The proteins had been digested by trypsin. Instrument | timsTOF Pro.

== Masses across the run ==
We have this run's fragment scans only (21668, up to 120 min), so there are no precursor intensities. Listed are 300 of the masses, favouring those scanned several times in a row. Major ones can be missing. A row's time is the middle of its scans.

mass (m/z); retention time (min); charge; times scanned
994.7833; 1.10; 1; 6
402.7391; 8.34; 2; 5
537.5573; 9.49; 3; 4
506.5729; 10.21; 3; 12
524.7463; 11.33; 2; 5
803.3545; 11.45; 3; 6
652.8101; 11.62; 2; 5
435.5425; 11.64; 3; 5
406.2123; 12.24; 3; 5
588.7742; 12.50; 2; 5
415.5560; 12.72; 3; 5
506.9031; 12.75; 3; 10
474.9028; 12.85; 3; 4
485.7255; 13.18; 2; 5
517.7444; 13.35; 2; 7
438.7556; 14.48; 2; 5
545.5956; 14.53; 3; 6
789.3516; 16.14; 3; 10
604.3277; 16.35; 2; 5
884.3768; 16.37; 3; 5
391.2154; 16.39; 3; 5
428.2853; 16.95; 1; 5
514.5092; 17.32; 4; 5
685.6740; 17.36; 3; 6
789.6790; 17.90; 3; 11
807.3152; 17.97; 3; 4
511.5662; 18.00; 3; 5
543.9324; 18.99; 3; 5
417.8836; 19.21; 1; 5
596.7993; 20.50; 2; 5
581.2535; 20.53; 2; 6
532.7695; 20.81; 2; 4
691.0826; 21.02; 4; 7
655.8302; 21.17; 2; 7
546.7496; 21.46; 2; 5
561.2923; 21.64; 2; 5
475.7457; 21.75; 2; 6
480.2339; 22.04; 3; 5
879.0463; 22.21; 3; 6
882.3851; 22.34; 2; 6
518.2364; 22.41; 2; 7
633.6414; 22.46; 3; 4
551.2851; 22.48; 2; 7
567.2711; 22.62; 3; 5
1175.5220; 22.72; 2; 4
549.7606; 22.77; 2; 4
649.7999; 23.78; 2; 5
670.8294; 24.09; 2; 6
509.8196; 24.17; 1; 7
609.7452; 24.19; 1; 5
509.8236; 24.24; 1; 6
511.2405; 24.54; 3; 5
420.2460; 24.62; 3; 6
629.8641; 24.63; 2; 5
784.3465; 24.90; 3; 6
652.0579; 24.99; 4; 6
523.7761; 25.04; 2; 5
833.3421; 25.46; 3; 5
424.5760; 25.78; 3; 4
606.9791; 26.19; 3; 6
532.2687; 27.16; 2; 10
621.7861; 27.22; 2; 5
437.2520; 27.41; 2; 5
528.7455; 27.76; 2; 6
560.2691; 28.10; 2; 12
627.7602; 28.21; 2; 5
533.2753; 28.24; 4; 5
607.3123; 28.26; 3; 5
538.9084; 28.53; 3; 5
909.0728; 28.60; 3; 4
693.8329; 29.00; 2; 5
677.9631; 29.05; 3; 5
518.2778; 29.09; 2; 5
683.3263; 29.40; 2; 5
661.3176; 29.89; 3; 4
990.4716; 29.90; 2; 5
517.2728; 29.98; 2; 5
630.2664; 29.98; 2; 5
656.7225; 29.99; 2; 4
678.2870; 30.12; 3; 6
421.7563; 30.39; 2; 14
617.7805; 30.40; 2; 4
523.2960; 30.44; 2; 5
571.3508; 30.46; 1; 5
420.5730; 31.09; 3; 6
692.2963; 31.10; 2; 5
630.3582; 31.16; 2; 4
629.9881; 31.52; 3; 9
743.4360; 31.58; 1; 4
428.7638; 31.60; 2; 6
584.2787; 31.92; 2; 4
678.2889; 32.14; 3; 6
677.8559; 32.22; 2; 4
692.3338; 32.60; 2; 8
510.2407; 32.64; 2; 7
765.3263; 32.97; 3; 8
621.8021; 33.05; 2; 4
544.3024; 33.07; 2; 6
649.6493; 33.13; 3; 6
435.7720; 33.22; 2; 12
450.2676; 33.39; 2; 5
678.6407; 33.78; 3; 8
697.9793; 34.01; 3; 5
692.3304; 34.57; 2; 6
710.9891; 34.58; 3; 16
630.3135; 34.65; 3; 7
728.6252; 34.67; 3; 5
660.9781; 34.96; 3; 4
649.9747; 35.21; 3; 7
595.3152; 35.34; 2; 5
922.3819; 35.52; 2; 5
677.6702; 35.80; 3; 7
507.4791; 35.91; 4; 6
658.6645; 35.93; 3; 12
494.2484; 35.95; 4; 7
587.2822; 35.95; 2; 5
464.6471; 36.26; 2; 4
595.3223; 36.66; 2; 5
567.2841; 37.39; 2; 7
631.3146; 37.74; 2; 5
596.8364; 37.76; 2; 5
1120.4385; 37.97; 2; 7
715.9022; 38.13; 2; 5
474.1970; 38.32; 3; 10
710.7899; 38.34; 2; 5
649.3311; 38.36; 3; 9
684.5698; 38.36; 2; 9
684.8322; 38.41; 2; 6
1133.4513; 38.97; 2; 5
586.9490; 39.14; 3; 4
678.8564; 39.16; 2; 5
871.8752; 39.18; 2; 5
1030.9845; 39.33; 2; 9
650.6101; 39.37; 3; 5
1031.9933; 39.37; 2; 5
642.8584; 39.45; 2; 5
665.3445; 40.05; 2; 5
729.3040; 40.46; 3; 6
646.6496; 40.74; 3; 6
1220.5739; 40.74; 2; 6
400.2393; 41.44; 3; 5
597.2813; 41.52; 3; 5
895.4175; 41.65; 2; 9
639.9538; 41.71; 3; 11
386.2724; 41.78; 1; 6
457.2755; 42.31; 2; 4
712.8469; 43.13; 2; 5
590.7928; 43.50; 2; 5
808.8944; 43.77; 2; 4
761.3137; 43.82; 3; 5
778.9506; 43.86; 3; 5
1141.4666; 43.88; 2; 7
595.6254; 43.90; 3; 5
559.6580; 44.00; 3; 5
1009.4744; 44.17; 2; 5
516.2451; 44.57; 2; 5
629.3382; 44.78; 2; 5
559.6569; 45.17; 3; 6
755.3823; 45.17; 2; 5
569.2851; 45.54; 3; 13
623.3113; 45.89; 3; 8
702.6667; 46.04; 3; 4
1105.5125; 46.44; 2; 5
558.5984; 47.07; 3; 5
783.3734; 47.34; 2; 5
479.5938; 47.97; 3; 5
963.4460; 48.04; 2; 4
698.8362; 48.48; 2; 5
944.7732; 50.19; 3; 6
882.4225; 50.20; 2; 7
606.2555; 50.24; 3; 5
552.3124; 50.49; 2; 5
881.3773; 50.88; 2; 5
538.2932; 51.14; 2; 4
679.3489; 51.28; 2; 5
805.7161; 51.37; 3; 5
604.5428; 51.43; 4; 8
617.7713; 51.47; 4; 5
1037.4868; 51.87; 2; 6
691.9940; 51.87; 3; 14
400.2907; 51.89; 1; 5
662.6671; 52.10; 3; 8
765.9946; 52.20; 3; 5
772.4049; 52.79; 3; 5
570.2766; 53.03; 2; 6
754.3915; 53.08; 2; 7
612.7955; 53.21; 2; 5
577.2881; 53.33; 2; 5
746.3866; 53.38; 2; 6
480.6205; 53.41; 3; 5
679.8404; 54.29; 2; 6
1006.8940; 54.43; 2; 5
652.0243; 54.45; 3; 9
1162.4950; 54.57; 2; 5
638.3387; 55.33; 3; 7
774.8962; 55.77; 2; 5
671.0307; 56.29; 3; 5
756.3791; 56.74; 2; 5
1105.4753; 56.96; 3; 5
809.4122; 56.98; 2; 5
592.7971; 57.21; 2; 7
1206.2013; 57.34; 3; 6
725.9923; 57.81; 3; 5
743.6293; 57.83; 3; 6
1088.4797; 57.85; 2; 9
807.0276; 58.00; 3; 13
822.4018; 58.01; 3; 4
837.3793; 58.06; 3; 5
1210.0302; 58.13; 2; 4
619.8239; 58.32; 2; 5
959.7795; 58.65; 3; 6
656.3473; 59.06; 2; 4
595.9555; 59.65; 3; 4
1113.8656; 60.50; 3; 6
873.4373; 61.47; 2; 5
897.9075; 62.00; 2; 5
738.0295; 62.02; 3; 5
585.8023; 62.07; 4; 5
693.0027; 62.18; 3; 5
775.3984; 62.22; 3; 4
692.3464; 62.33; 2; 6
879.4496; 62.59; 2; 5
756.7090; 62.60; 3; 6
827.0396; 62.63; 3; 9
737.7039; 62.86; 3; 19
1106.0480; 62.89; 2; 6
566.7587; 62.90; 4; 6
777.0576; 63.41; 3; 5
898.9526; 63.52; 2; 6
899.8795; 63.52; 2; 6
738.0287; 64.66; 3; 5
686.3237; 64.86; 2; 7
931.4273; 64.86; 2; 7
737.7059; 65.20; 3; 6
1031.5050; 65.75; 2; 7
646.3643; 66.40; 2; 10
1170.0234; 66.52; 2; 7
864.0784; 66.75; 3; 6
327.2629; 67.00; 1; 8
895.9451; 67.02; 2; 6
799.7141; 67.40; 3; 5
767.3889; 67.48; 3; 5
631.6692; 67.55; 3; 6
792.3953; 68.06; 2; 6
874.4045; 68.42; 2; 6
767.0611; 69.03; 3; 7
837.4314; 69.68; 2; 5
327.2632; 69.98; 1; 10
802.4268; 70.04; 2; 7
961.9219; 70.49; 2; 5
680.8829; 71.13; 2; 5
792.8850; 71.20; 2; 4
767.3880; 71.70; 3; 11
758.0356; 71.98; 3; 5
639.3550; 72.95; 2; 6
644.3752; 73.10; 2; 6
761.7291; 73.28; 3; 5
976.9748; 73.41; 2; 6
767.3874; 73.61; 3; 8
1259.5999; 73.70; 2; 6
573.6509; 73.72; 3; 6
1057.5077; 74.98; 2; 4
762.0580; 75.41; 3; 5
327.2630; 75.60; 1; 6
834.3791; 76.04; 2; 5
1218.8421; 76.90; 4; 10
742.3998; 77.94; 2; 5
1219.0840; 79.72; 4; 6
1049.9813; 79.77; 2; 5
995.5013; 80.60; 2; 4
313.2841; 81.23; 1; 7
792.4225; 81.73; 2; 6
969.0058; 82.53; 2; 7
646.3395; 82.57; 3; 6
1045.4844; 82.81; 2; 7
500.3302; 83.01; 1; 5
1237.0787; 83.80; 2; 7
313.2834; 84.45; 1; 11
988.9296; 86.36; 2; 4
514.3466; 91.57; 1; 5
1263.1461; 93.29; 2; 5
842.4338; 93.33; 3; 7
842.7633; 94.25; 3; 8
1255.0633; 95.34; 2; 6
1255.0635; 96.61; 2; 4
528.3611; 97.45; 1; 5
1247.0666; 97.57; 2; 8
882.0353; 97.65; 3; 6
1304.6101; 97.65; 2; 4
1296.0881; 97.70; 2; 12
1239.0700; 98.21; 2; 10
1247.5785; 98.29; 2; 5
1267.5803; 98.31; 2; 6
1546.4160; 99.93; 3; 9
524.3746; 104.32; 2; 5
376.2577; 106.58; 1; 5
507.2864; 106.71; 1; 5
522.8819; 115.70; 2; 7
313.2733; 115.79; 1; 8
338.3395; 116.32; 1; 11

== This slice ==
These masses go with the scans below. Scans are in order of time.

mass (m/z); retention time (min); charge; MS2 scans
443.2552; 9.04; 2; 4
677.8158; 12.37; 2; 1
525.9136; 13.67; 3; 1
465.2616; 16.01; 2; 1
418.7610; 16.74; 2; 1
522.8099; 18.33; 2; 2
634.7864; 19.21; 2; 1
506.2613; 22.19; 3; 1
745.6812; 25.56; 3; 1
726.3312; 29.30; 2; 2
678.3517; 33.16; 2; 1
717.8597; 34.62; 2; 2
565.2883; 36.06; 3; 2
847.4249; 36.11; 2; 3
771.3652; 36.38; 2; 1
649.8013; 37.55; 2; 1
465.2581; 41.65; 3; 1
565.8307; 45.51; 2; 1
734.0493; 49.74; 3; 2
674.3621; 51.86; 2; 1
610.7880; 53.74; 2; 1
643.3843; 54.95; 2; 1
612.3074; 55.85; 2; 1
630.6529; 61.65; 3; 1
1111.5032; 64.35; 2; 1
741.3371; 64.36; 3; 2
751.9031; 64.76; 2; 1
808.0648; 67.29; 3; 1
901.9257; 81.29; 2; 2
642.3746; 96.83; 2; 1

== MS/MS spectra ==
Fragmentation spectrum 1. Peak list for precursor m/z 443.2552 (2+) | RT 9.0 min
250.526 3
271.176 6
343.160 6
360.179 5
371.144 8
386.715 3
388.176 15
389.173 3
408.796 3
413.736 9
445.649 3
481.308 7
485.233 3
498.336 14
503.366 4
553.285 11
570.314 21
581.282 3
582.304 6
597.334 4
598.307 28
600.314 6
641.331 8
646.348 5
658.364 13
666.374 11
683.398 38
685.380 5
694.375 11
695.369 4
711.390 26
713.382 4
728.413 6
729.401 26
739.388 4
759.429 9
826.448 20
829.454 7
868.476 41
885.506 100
Potential peptides:
- RAC(cam)PLLR: 99%
Peak labels: y4 at 498.34; y5 at 658.36; y6 at 729.40; b3 at 388.18; b5 at 598.31; b6 at 711.39; y2-NH3 at 271.18; y4-NH3 at 481.31; b3-NH3 at 371.14; b5-NH3 at 581.28; a3 at 360.18; a5 at 570.31; a6 at 683.40; prec at 885.51

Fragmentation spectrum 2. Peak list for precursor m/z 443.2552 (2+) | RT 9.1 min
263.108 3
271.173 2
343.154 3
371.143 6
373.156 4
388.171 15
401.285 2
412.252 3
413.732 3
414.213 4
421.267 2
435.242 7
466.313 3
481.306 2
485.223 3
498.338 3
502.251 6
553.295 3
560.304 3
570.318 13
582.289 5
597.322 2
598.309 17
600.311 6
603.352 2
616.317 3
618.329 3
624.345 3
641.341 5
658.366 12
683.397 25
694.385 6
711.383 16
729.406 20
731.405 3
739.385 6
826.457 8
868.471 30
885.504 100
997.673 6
The same precursor as scan 1 and at about the same time. Shared peaks include that scan's b3, b5, b6, y4, y5 and y6.
Potential peptides:
- RAC(cam)PLLR: 99%
Peak labels: y3 at 401.29; y4 at 498.34; y5 at 658.37; y6 at 729.41; b3 at 388.17; b4 at 485.22; b5 at 598.31; b6 at 711.38; y2-NH3 at 271.17; y4-NH3 at 481.31; y5-NH3 at 641.34; b3-NH3 at 371.14; a5 at 570.32; a6 at 683.40; prec at 885.50

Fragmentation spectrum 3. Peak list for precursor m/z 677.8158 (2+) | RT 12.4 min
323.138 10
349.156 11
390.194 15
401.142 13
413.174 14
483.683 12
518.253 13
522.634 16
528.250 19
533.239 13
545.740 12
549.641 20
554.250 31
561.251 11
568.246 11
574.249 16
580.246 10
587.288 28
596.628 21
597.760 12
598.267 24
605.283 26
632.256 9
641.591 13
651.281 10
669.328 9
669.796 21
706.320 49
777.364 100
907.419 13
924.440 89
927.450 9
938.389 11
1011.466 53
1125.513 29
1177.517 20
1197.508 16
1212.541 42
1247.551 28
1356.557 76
Potential peptides:
- AASNSFATSQDAGK: 99%
Peak labels: y4 at 390.19; y5 at 518.25; y6 at 605.28; y7 at 706.32; y8 at 777.36; y9 at 924.44; y10 at 1011.47; y11 at 1125.51; y12 at 1212.54; y9-NH3 at 907.42; y11-H2O++ at 554.25; y12-H2O++ at 597.76; y12-NH3++ at 598.27; b5-H2O at 413.17; b7-NH3 at 632.26

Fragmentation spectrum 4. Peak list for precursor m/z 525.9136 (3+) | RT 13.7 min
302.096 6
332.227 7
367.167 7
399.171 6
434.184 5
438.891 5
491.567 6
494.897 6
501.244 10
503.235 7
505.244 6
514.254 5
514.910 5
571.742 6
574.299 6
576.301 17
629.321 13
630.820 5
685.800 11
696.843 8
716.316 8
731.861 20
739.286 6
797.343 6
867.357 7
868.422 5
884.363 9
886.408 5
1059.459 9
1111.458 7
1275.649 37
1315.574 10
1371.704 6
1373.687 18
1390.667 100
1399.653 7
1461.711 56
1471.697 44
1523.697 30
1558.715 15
Potential peptides:
- NADEIRDSVEDGKK: 85%
Peak labels: y3 at 332.23; y5 at 576.30; y11 at 1275.65; y12 at 1390.67; y13 at 1461.71; y11-H2O++ at 629.32; b7-NH3 at 797.34; b7-NH3++ at 399.17; b8-NH3 at 884.36; internal EDG at 302.10

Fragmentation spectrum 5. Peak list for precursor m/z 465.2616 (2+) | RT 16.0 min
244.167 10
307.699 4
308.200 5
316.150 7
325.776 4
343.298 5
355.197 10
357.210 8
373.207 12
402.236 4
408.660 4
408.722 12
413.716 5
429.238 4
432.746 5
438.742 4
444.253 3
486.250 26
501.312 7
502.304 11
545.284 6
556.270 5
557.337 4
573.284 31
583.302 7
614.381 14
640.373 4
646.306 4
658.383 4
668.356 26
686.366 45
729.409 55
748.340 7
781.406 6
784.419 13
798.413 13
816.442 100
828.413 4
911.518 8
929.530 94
Potential peptides:
- LSDIKEPK: 99%
Peak labels: y2 at 244.17; y3 at 373.21; y4 at 501.31; y5 at 614.38; y5++ at 307.70; y6 at 729.41; y7 at 816.44; y7++ at 408.72; b3 at 316.15; b4 at 429.24; b5 at 557.34; b6 at 686.37; y3-H2O at 355.20; b6-H2O at 668.36; prec at 929.53; internal DIK at 357.21

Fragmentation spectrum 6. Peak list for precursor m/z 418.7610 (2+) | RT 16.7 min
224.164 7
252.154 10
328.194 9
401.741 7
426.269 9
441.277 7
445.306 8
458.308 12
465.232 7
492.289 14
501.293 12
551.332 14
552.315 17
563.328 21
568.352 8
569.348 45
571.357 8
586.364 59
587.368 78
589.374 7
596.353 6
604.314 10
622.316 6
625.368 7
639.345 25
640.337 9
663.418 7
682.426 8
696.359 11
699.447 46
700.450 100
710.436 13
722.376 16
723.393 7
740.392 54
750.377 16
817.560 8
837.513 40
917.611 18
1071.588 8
Potential peptides: not identified

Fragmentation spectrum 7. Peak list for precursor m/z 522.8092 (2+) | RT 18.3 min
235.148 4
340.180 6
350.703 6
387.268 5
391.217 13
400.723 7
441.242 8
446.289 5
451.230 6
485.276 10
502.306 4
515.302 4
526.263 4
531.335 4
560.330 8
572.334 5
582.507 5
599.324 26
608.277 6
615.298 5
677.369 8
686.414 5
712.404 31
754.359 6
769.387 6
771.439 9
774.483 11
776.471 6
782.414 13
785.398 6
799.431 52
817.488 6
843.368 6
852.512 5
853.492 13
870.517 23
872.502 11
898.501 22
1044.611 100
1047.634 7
Potential peptides:
- NRTINLSVK: 99%
Peak labels: y4 at 446.29; y5 at 560.33; y7 at 774.48; b4 at 485.28; b5 at 599.32; b6 at 712.40; b7 at 799.43; b8 at 898.50; b7-NH3 at 782.41; b7-H2O++ at 391.22; b8-NH3++ at 441.24; a7 at 771.44

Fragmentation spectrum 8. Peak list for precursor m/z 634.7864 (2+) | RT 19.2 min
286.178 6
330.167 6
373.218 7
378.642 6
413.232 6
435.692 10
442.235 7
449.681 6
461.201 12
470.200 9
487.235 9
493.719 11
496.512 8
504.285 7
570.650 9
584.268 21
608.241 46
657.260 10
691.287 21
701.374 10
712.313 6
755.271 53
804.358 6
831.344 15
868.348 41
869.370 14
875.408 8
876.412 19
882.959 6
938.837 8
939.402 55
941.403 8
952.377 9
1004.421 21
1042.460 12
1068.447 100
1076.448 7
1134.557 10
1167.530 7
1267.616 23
Potential peptides:
- TVEALM(ox)SC(cam)GER: 99%
Peak labels: y5 at 608.24; y6 at 755.27; y7 at 868.35; y8 at 939.40; y8++ at 470.20; y9 at 1068.45; y10 at 1167.53; y10++ at 584.27; b3 at 330.17; y6-CH4SO at 691.29; y8-CH4SO at 875.41; y8-H2O++ at 461.20; b10-H2O at 1076.45

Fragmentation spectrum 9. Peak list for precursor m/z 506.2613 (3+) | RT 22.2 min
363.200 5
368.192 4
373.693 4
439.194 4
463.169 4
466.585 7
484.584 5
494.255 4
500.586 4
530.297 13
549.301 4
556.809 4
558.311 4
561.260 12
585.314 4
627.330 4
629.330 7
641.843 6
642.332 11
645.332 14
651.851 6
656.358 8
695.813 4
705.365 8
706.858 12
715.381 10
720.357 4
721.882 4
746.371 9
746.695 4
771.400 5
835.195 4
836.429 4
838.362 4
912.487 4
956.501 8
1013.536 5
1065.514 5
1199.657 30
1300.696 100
Potential peptides:
- SETSRPLTDLQNR: 99%
Peak labels: y4 at 530.30; y5 at 645.33; y6 at 746.37; y6++ at 373.69; y8 at 956.50; y9++ at 556.81; y10 at 1199.66; y11 at 1300.70; y12++ at 715.38; b5 at 561.26; b7 at 771.40; y5-H2O at 627.33; y11-H2O++ at 641.84; y11-NH3++ at 642.33; y12-NH3++ at 706.86; prec-NH3+++ at 500.59

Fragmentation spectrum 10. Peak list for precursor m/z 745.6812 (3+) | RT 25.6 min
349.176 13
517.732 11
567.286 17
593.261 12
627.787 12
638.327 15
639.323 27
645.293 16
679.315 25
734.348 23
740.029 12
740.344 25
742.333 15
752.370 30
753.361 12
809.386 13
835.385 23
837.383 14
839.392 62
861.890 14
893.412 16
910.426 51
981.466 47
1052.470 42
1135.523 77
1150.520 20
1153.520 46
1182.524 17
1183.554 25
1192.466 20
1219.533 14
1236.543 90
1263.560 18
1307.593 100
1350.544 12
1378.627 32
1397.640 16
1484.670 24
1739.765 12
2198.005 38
Potential peptides:
- SNSRAYSASQTTAASNAAFSSR: 99%
Peak labels: y5 at 567.29; y6 at 638.33; y7 at 752.37; y8 at 839.39; y9 at 910.43; y10 at 981.47; y12 at 1183.55; b6 at 679.32; b8 at 837.38; b10 at 1052.47; b11 at 1153.52; b12++ at 627.79; b15++ at 742.33; b18 at 1739.77; y7-H2O at 734.35; y9-NH3 at 893.41; b10-H2O++ at 517.73; b11-H2O at 1135.52; b12-H2O at 1236.54; b13-H2O at 1307.59; b14-H2O at 1378.63; b18-NH3++ at 861.89; a8 at 809.39

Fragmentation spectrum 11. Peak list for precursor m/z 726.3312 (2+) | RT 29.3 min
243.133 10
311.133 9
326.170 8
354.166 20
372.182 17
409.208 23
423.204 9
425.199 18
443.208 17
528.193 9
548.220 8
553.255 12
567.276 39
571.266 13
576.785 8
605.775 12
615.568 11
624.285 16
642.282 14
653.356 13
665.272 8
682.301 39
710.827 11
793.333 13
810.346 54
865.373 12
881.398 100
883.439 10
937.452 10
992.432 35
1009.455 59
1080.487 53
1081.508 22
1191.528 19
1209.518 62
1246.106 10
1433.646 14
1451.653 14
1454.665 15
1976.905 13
Potential peptides:
- ELEVQ(-nh3)STDGTFDK: 35%
Peak labels: y3 at 409.21; y5 at 567.28; y6 at 682.30; y10 at 1080.49; y11 at 1209.52; b2 at 243.13; b3 at 372.18; y6-NH3 at 665.27; y11-H2O at 1191.53; b3-H2O at 354.17; prec at 1451.65

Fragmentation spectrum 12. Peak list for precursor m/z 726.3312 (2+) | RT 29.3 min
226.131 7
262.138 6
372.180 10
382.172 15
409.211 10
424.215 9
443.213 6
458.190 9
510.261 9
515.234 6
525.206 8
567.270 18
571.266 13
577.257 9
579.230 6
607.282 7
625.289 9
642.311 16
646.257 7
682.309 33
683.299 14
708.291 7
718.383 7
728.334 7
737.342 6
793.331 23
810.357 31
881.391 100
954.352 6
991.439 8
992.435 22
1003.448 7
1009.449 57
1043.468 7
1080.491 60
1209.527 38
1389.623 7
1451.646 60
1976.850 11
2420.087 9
Potential peptides:
- ELEVQ(-nh3)STDGTFDK: 70%
Peak labels: y2 at 262.14; y3 at 409.21; y4 at 510.26; y5 at 567.27; y6 at 682.31; y10 at 1080.49; y11 at 1209.53; b3 at 372.18; b10 at 1043.47

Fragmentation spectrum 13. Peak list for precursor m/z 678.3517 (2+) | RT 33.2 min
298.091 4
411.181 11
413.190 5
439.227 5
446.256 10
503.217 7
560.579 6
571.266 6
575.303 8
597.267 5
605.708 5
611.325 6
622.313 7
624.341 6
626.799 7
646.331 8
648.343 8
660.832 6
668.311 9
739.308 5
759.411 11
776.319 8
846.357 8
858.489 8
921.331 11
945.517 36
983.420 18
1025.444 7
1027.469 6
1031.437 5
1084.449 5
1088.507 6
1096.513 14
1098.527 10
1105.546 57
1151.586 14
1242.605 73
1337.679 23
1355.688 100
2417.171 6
Potential peptides:
- IHC(cam)SVLAEDAIK: 99%
Peak labels: y4 at 446.26; y5 at 575.30; y6 at 646.33; y7 at 759.41; y8 at 858.49; y9 at 945.52; y10 at 1105.55; y11 at 1242.61; b3 at 411.18; b5 at 597.27; b9 at 1025.44; b10 at 1096.51; y10-NH3 at 1088.51; prec at 1355.69

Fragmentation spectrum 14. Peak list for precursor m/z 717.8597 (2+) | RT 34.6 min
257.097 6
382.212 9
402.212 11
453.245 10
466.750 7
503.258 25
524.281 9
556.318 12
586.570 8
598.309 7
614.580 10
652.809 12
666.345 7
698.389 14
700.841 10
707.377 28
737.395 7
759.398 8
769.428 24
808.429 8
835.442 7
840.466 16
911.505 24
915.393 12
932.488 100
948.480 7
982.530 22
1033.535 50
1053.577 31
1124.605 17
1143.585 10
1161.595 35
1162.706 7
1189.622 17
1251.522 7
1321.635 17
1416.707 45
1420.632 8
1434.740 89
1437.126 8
Potential peptides:
- IC(cam)QTPQGFTVQR: 99%
Peak labels: y6 at 707.38; y7 at 835.44; y8 at 932.49; y8++ at 466.75; y9 at 1033.54; y10 at 1161.60; y11 at 1321.64; y10-H2O at 1143.59; y11-NH3++ at 652.81; b8-NH3 at 915.39

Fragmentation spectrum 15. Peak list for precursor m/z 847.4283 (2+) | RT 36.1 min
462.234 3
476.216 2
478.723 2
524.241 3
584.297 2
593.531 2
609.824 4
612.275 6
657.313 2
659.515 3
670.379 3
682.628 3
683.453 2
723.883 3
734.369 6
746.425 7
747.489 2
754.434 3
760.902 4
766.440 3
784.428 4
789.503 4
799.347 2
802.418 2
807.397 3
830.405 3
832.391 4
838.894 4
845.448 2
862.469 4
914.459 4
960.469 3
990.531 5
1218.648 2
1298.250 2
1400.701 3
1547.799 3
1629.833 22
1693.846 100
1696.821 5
Potential peptides:
- M(ox)TNLDLQKPLETM(ox)K: 90%
Peak labels: y4 at 524.24; y6 at 734.37; y7 at 862.47; y8 at 990.53; y10 at 1218.65; y10++ at 609.82; b4 at 476.22; b7 at 832.39; b8 at 960.47; b12 at 1400.70; y6-CH4SO at 670.38; y7-NH3 at 845.45; prec at 1693.85

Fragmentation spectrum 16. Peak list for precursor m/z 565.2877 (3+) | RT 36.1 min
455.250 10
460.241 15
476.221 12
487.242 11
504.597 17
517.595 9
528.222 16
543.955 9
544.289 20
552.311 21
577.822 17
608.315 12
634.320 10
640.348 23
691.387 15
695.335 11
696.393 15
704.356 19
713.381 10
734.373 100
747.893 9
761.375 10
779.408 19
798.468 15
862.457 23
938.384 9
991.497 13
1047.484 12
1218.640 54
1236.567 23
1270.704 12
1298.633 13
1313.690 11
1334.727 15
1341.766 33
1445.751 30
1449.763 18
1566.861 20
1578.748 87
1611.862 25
The same neutral mass as scan 15, in a different charge state and at about the same time. Recurring here: scan 15's b4, y6, y7 and y10.
Potential peptides:
- M(ox)TNLDLQKPLETM(ox)K: 90%
Peak labels: y6 at 734.37; y7 at 862.46; y9++ at 552.31; y10 at 1218.64; y12 at 1445.75; b4 at 476.22; y4-CH4SO at 460.24; y7-CH4SO at 798.47; y11-H2O at 1313.69; prec-CH4SO+++ at 543.96

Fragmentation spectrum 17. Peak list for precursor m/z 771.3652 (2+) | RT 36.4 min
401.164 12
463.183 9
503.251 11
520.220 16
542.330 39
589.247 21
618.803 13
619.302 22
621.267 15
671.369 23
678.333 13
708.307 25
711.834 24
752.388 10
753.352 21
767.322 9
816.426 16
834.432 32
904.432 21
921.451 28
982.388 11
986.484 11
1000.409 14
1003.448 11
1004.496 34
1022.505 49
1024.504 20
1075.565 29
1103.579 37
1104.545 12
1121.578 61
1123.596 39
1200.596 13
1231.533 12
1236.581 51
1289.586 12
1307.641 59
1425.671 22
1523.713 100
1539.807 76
Potential peptides:
- KASVGVEYSTVDADT: 99%
Peak labels: y5 at 520.22; y6 at 621.27; y7 at 708.31; y9 at 1000.41; b6 at 542.33; b7 at 671.37; b8 at 834.43; b9 at 921.45; b10 at 1022.51; b11 at 1121.58; b12 at 1236.58; b12++ at 618.80; b13 at 1307.64; b14++ at 711.83; y9-H2O at 982.39; b8-H2O at 816.43; b9-NH3 at 904.43; b10-H2O at 1004.50; b10-NH3++ at 503.25; b11-H2O at 1103.58; b11-NH3 at 1104.55; internal VDAD at 401.16

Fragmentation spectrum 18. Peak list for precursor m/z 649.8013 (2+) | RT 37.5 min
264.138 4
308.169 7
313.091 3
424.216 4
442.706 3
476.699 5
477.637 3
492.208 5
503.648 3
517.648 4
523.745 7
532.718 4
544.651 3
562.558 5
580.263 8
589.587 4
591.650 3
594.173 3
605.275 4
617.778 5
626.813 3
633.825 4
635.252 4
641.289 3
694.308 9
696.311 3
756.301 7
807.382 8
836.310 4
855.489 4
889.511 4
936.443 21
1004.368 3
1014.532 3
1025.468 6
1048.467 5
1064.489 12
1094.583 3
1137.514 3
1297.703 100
Potential peptides:
- AYQEINEFER: 99%
Peak labels: y4 at 580.26; y5 at 694.31; y6 at 807.38; y7 at 936.44; y8 at 1064.49; b4 at 492.21; y8-H2O++ at 523.75; y9-H2O++ at 605.28; prec-NH3++ at 641.29

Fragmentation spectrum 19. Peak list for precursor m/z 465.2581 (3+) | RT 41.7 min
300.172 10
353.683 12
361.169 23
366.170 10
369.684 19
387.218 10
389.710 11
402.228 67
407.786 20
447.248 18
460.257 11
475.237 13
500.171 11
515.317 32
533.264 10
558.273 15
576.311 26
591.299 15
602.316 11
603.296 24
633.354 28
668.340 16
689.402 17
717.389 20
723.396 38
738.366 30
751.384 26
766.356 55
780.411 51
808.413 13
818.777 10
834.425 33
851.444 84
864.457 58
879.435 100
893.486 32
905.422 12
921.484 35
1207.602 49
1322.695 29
Potential peptides:
- AGFGRNYLIPTGK: 90%
Peak labels: y4 at 402.23; y5 at 515.32; y11++ at 633.35; y12 at 1322.70; b6 at 603.30; b7 at 766.36; b8 at 879.44; a7 at 738.37; a8 at 851.44; internal FGRN at 475.24

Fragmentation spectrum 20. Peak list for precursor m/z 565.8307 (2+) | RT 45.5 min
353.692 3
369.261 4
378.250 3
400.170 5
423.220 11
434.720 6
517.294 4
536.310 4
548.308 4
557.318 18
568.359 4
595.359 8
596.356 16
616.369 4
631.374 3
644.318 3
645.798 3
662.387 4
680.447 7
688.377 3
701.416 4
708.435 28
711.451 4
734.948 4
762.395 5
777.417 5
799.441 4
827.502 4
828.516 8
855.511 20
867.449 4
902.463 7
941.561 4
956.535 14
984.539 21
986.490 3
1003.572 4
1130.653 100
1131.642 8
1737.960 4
Potential peptides:
- RVLPELFEK: 99%
Peak labels: y3 at 423.22; y4 at 536.31; y6 at 762.40; b3 at 369.26; b5 at 595.36; b6 at 708.44; b7 at 855.51; b8 at 984.54; y8-H2O at 956.54; a6 at 680.45; prec-NH3++ at 557.32; prec at 1130.65

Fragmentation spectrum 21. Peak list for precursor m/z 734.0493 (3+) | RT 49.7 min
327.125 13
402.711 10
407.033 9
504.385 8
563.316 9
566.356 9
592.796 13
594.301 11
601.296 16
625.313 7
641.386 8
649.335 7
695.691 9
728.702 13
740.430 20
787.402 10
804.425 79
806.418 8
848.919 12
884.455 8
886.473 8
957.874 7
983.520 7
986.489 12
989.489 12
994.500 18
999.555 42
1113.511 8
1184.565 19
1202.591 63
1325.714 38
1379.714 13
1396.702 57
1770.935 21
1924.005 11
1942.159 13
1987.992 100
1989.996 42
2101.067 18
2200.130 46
Potential peptides:
- VIGYARPELPDNAPAM(ox)TQIK: 90%
Peak labels: y7 at 804.43; y7++ at 402.71; y9 at 989.49; y11++ at 601.30; y16++ at 884.46; y18 at 1987.99; y18++ at 994.50; y19 at 2101.07; b8 at 886.47; b9 at 999.56; b13 at 1396.70; y7-CH4SO at 740.43; y7-NH3 at 787.40; y11-NH3 at 1184.57; y12-NH3++ at 649.34; b13-NH3 at 1379.71; prec at 2200.13

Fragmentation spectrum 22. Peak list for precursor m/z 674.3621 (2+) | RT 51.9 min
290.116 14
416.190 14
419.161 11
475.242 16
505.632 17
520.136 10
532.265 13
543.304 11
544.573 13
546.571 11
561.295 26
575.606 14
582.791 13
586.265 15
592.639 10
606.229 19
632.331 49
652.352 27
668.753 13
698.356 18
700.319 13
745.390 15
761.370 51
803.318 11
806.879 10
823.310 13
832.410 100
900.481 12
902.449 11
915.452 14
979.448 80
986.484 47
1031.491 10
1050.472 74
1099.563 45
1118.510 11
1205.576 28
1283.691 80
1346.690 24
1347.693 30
Potential peptides:
- ALLAM(ox)AEALDASR: 90%
Peak labels: y5 at 561.30; y6 at 632.33; y7 at 761.37; y8 at 832.41; y9 at 979.45; y10 at 1050.47; b9 at 900.48; y9-CH4SO at 915.45; y10-CH4SO at 986.48; y11-CH4SO at 1099.56; b7-H2O at 698.36; internal AM(ox)A at 290.12

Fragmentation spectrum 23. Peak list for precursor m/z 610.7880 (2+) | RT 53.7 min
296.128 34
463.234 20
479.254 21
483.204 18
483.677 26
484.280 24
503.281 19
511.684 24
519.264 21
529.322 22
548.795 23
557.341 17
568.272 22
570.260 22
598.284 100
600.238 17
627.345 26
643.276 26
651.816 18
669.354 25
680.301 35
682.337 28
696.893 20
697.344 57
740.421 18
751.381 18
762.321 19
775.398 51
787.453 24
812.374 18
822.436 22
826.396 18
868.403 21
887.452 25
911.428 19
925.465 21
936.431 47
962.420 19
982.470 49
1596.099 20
Potential peptides:
- VANPTDVVEGYG: 75%
Peak labels: y3 at 296.13; y9 at 936.43; b6 at 598.28; b7 at 697.34; b9 at 925.47; b10 at 982.47; a7 at 669.35

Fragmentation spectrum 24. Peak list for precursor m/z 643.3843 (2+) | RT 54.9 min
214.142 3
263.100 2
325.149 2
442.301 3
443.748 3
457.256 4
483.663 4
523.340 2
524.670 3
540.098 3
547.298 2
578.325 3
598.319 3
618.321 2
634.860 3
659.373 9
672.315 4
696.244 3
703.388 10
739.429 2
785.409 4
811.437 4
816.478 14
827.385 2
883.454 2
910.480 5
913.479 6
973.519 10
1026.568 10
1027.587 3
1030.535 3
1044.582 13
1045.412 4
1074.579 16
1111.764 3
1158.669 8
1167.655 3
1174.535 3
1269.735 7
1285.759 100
Potential peptides:
- KLDIISNEILK: 99%
Peak labels: y6 at 703.39; y7 at 816.48; y9 at 1044.58; b8 at 913.48; b8++ at 457.26; b9 at 1026.57; prec-NH3++ at 634.86; prec at 1285.76

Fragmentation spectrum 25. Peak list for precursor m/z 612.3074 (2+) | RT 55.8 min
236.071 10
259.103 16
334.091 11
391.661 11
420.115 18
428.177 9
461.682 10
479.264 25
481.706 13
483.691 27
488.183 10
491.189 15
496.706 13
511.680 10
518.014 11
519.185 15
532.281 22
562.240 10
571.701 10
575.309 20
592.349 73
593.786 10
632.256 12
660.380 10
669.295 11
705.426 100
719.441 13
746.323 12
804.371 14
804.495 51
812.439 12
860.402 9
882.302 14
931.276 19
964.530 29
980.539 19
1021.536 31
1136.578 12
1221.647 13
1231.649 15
Potential peptides:
- SDGC(cam)VILNFAK: 99%
Peak labels: y4 at 479.26; y5 at 592.35; y6 at 705.43; y7 at 804.50; y8 at 964.53; y9 at 1021.54; y10 at 1136.58; b4 at 420.12; b5 at 519.19; y5-NH3 at 575.31; a5 at 491.19

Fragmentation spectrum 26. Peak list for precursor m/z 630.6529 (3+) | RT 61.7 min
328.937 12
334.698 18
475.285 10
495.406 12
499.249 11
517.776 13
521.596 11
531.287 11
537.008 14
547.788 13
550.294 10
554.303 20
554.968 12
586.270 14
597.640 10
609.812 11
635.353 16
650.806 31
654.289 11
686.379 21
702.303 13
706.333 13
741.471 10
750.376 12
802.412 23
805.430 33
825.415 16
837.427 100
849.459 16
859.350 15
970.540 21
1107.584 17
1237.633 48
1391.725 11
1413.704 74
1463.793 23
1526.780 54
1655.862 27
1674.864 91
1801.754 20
Potential peptides:
- SEFLLEHGQVDM(ox)IISR: 90%
Peak labels: y5 at 635.35; y6 at 750.38; y7 at 849.46; y9++ at 517.78; y11++ at 650.81; y12 at 1413.70; y13 at 1526.78; y14++ at 837.43; y6-CH4SO at 686.38; y10-CH4SO at 1107.58; y14-H2O at 1655.86; y14-CH4SO++ at 805.43

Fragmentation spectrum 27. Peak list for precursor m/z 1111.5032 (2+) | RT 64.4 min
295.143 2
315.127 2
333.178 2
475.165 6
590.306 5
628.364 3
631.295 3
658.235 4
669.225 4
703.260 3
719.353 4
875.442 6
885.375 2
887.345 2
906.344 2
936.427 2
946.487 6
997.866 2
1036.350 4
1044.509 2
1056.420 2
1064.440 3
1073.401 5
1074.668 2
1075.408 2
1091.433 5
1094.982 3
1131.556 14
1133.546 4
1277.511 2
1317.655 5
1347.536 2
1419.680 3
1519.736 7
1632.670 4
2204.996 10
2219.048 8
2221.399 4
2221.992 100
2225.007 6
Potential peptides:
- C(cam)GGAEDITTWGQAGVEGSLADK: 90%
Peak labels: y3 at 333.18; y6 at 590.31; y7 at 719.35; y9 at 875.44; y10 at 946.49; y12 at 1131.56; y13 at 1317.66; y15 at 1519.74; b5 at 475.17; b7 at 703.26; b10 at 1091.43; b13 at 1347.54; b16 at 1632.67; b9-H2O at 887.35; prec at 2221.99; internal GGAE at 315.13

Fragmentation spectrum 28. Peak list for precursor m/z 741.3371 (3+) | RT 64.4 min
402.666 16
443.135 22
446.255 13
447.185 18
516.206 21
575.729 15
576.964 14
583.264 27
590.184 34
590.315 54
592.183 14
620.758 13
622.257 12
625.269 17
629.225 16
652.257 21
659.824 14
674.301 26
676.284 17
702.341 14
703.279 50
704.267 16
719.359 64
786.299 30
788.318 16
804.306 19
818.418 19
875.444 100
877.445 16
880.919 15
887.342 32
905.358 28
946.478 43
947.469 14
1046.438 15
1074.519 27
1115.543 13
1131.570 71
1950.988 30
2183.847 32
Same neutral mass as scan 27, in a different charge state and at about the same time. Recurring here: that scan's y6, y7, y9, y10 and y12.
Potential peptides:
- C(cam)GGAEDITTWGQAGVEGSLADK: 99%
Peak labels: y4 at 446.26; y6 at 590.32; y7 at 719.36; y8 at 818.42; y9 at 875.44; y10 at 946.48; y11 at 1074.52; y12 at 1131.57; b6 at 590.18; b7 at 703.28; b8 at 804.31; b9 at 905.36; y7-NH3 at 702.34; b8-H2O at 786.30; b9-H2O at 887.34

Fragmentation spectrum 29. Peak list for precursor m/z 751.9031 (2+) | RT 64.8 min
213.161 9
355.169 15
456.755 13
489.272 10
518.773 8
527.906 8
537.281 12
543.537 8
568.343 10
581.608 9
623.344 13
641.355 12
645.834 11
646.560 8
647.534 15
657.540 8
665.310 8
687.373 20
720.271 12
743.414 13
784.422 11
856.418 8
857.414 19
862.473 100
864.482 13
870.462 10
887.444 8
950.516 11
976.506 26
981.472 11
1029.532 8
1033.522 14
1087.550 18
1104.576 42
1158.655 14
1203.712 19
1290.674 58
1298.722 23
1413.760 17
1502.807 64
Potential peptides:
- IVSVQNPYSLLNR: 90%
Peak labels: y7 at 862.47; y8 at 976.51; y9 at 1104.58; y11 at 1290.67; y11++ at 645.83; b2 at 213.16; b6 at 641.36; y9-NH3 at 1087.55; b6-H2O at 623.34; prec-NH3++ at 743.41

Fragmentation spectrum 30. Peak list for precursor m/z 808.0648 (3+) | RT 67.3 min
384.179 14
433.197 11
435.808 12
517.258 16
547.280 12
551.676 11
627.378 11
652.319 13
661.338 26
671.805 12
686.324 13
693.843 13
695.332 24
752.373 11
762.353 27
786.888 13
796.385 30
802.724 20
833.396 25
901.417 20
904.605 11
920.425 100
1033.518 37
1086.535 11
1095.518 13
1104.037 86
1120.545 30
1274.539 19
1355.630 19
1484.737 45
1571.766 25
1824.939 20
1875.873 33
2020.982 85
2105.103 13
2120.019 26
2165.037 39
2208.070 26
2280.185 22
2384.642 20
Potential peptides:
- SQSVSDWKLDGVSISATDIN(deam)GNK: 75%
- SQSVSDWKLDGVSISATDINGN(deam)K: 15%
Peak labels (best match): y4 at 433.20; y7 at 762.35; y8 at 833.40; y9 at 920.43; y10 at 1033.52; y10++ at 517.26; y11 at 1120.55; y19 at 2020.98; y20 at 2120.02; y21++ at 1104.04; b13++ at 695.33; y21-NH3++ at 1095.52; b4-H2O at 384.18; b8-NH3 at 901.42; b13-H2O++ at 686.32; b14-H2O at 1484.74; b15-H2O at 1571.77; b15-NH3++ at 786.89

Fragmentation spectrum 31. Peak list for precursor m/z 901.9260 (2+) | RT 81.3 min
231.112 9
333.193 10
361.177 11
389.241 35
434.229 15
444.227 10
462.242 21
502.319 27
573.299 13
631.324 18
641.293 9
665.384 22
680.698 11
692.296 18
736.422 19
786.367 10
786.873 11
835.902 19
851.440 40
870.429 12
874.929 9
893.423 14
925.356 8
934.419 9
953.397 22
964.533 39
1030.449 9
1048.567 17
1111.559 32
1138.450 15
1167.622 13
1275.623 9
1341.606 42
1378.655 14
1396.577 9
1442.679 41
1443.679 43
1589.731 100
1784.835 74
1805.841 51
Potential peptides:
- GGVFTDDM(ox)IDAYIELK: 99%
Peak labels: y3 at 389.24; y4 at 502.32; y5 at 665.38; y6 at 736.42; y7 at 851.44; y8 at 964.53; y9 at 1111.56; y11 at 1341.61; y12 at 1442.68; y13 at 1589.73; b5 at 462.24; b7 at 692.30; b11 at 1138.45; y13-H2O++ at 786.37; y13-NH3++ at 786.87; y14-H2O++ at 835.90; b5-H2O at 444.23; prec-NH3++ at 893.42; y12 13C at 1443.68

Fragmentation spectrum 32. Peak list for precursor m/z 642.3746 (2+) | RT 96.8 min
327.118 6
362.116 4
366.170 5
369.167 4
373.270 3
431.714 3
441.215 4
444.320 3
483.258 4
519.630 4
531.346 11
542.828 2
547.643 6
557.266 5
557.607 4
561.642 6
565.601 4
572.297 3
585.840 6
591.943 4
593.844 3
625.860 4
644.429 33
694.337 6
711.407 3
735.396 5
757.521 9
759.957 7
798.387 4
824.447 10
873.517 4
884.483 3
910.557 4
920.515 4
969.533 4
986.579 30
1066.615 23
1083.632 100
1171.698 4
Potential peptides:
- LSPNDLISALLK: 99%
Peak labels: y4 at 444.32; y5 at 531.35; y6 at 644.43; y7 at 757.52; y9 at 986.58; y10 at 1083.63; y11++ at 585.84; y10-NH3 at 1066.62; b7-H2O at 735.40

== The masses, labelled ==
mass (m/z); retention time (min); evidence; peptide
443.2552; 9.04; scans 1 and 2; RAC(cam)PLLR
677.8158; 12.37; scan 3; AASNSFATSQDAGK
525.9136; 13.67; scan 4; NADEIRDSVEDGKK
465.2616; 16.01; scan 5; LSDIKEPK
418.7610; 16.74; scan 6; not assigned
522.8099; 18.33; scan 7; NRTINLSVK
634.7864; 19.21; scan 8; TVEALM(ox)SC(cam)GER
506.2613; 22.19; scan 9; SETSRPLTDLQNR
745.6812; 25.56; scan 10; SNSRAYSASQTTAASNAAFSSR
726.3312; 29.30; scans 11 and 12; ELEVQ(-nh3)STDGTFDK (uncertain)
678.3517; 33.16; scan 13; IHC(cam)SVLAEDAIK
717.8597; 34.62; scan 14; IC(cam)QTPQGFTVQR
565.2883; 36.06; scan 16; M(ox)TNLDLQKPLETM(ox)K
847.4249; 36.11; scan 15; M(ox)TNLDLQKPLETM(ox)K
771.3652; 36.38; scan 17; KASVGVEYSTVDADT
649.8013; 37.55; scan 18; AYQEINEFER
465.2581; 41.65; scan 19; AGFGRNYLIPTGK
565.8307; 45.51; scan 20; RVLPELFEK
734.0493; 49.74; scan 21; VIGYARPELPDNAPAM(ox)TQIK
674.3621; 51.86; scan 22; ALLAM(ox)AEALDASR
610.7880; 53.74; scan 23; VANPTDVVEGYG (uncertain)
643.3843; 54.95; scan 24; KLDIISNEILK
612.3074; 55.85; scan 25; SDGC(cam)VILNFAK
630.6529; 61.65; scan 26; SEFLLEHGQVDM(ox)IISR
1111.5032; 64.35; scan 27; C(cam)GGAEDITTWGQAGVEGSLADK
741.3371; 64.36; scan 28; C(cam)GGAEDITTWGQAGVEGSLADK
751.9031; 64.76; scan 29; IVSVQNPYSLLNR
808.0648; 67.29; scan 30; SQSVSDWKLDGVSISATDIN(deam)GNK (site uncertain)
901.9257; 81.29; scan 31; GGVFTDDM(ox)IDAYIELK
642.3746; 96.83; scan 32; LSPNDLISALLK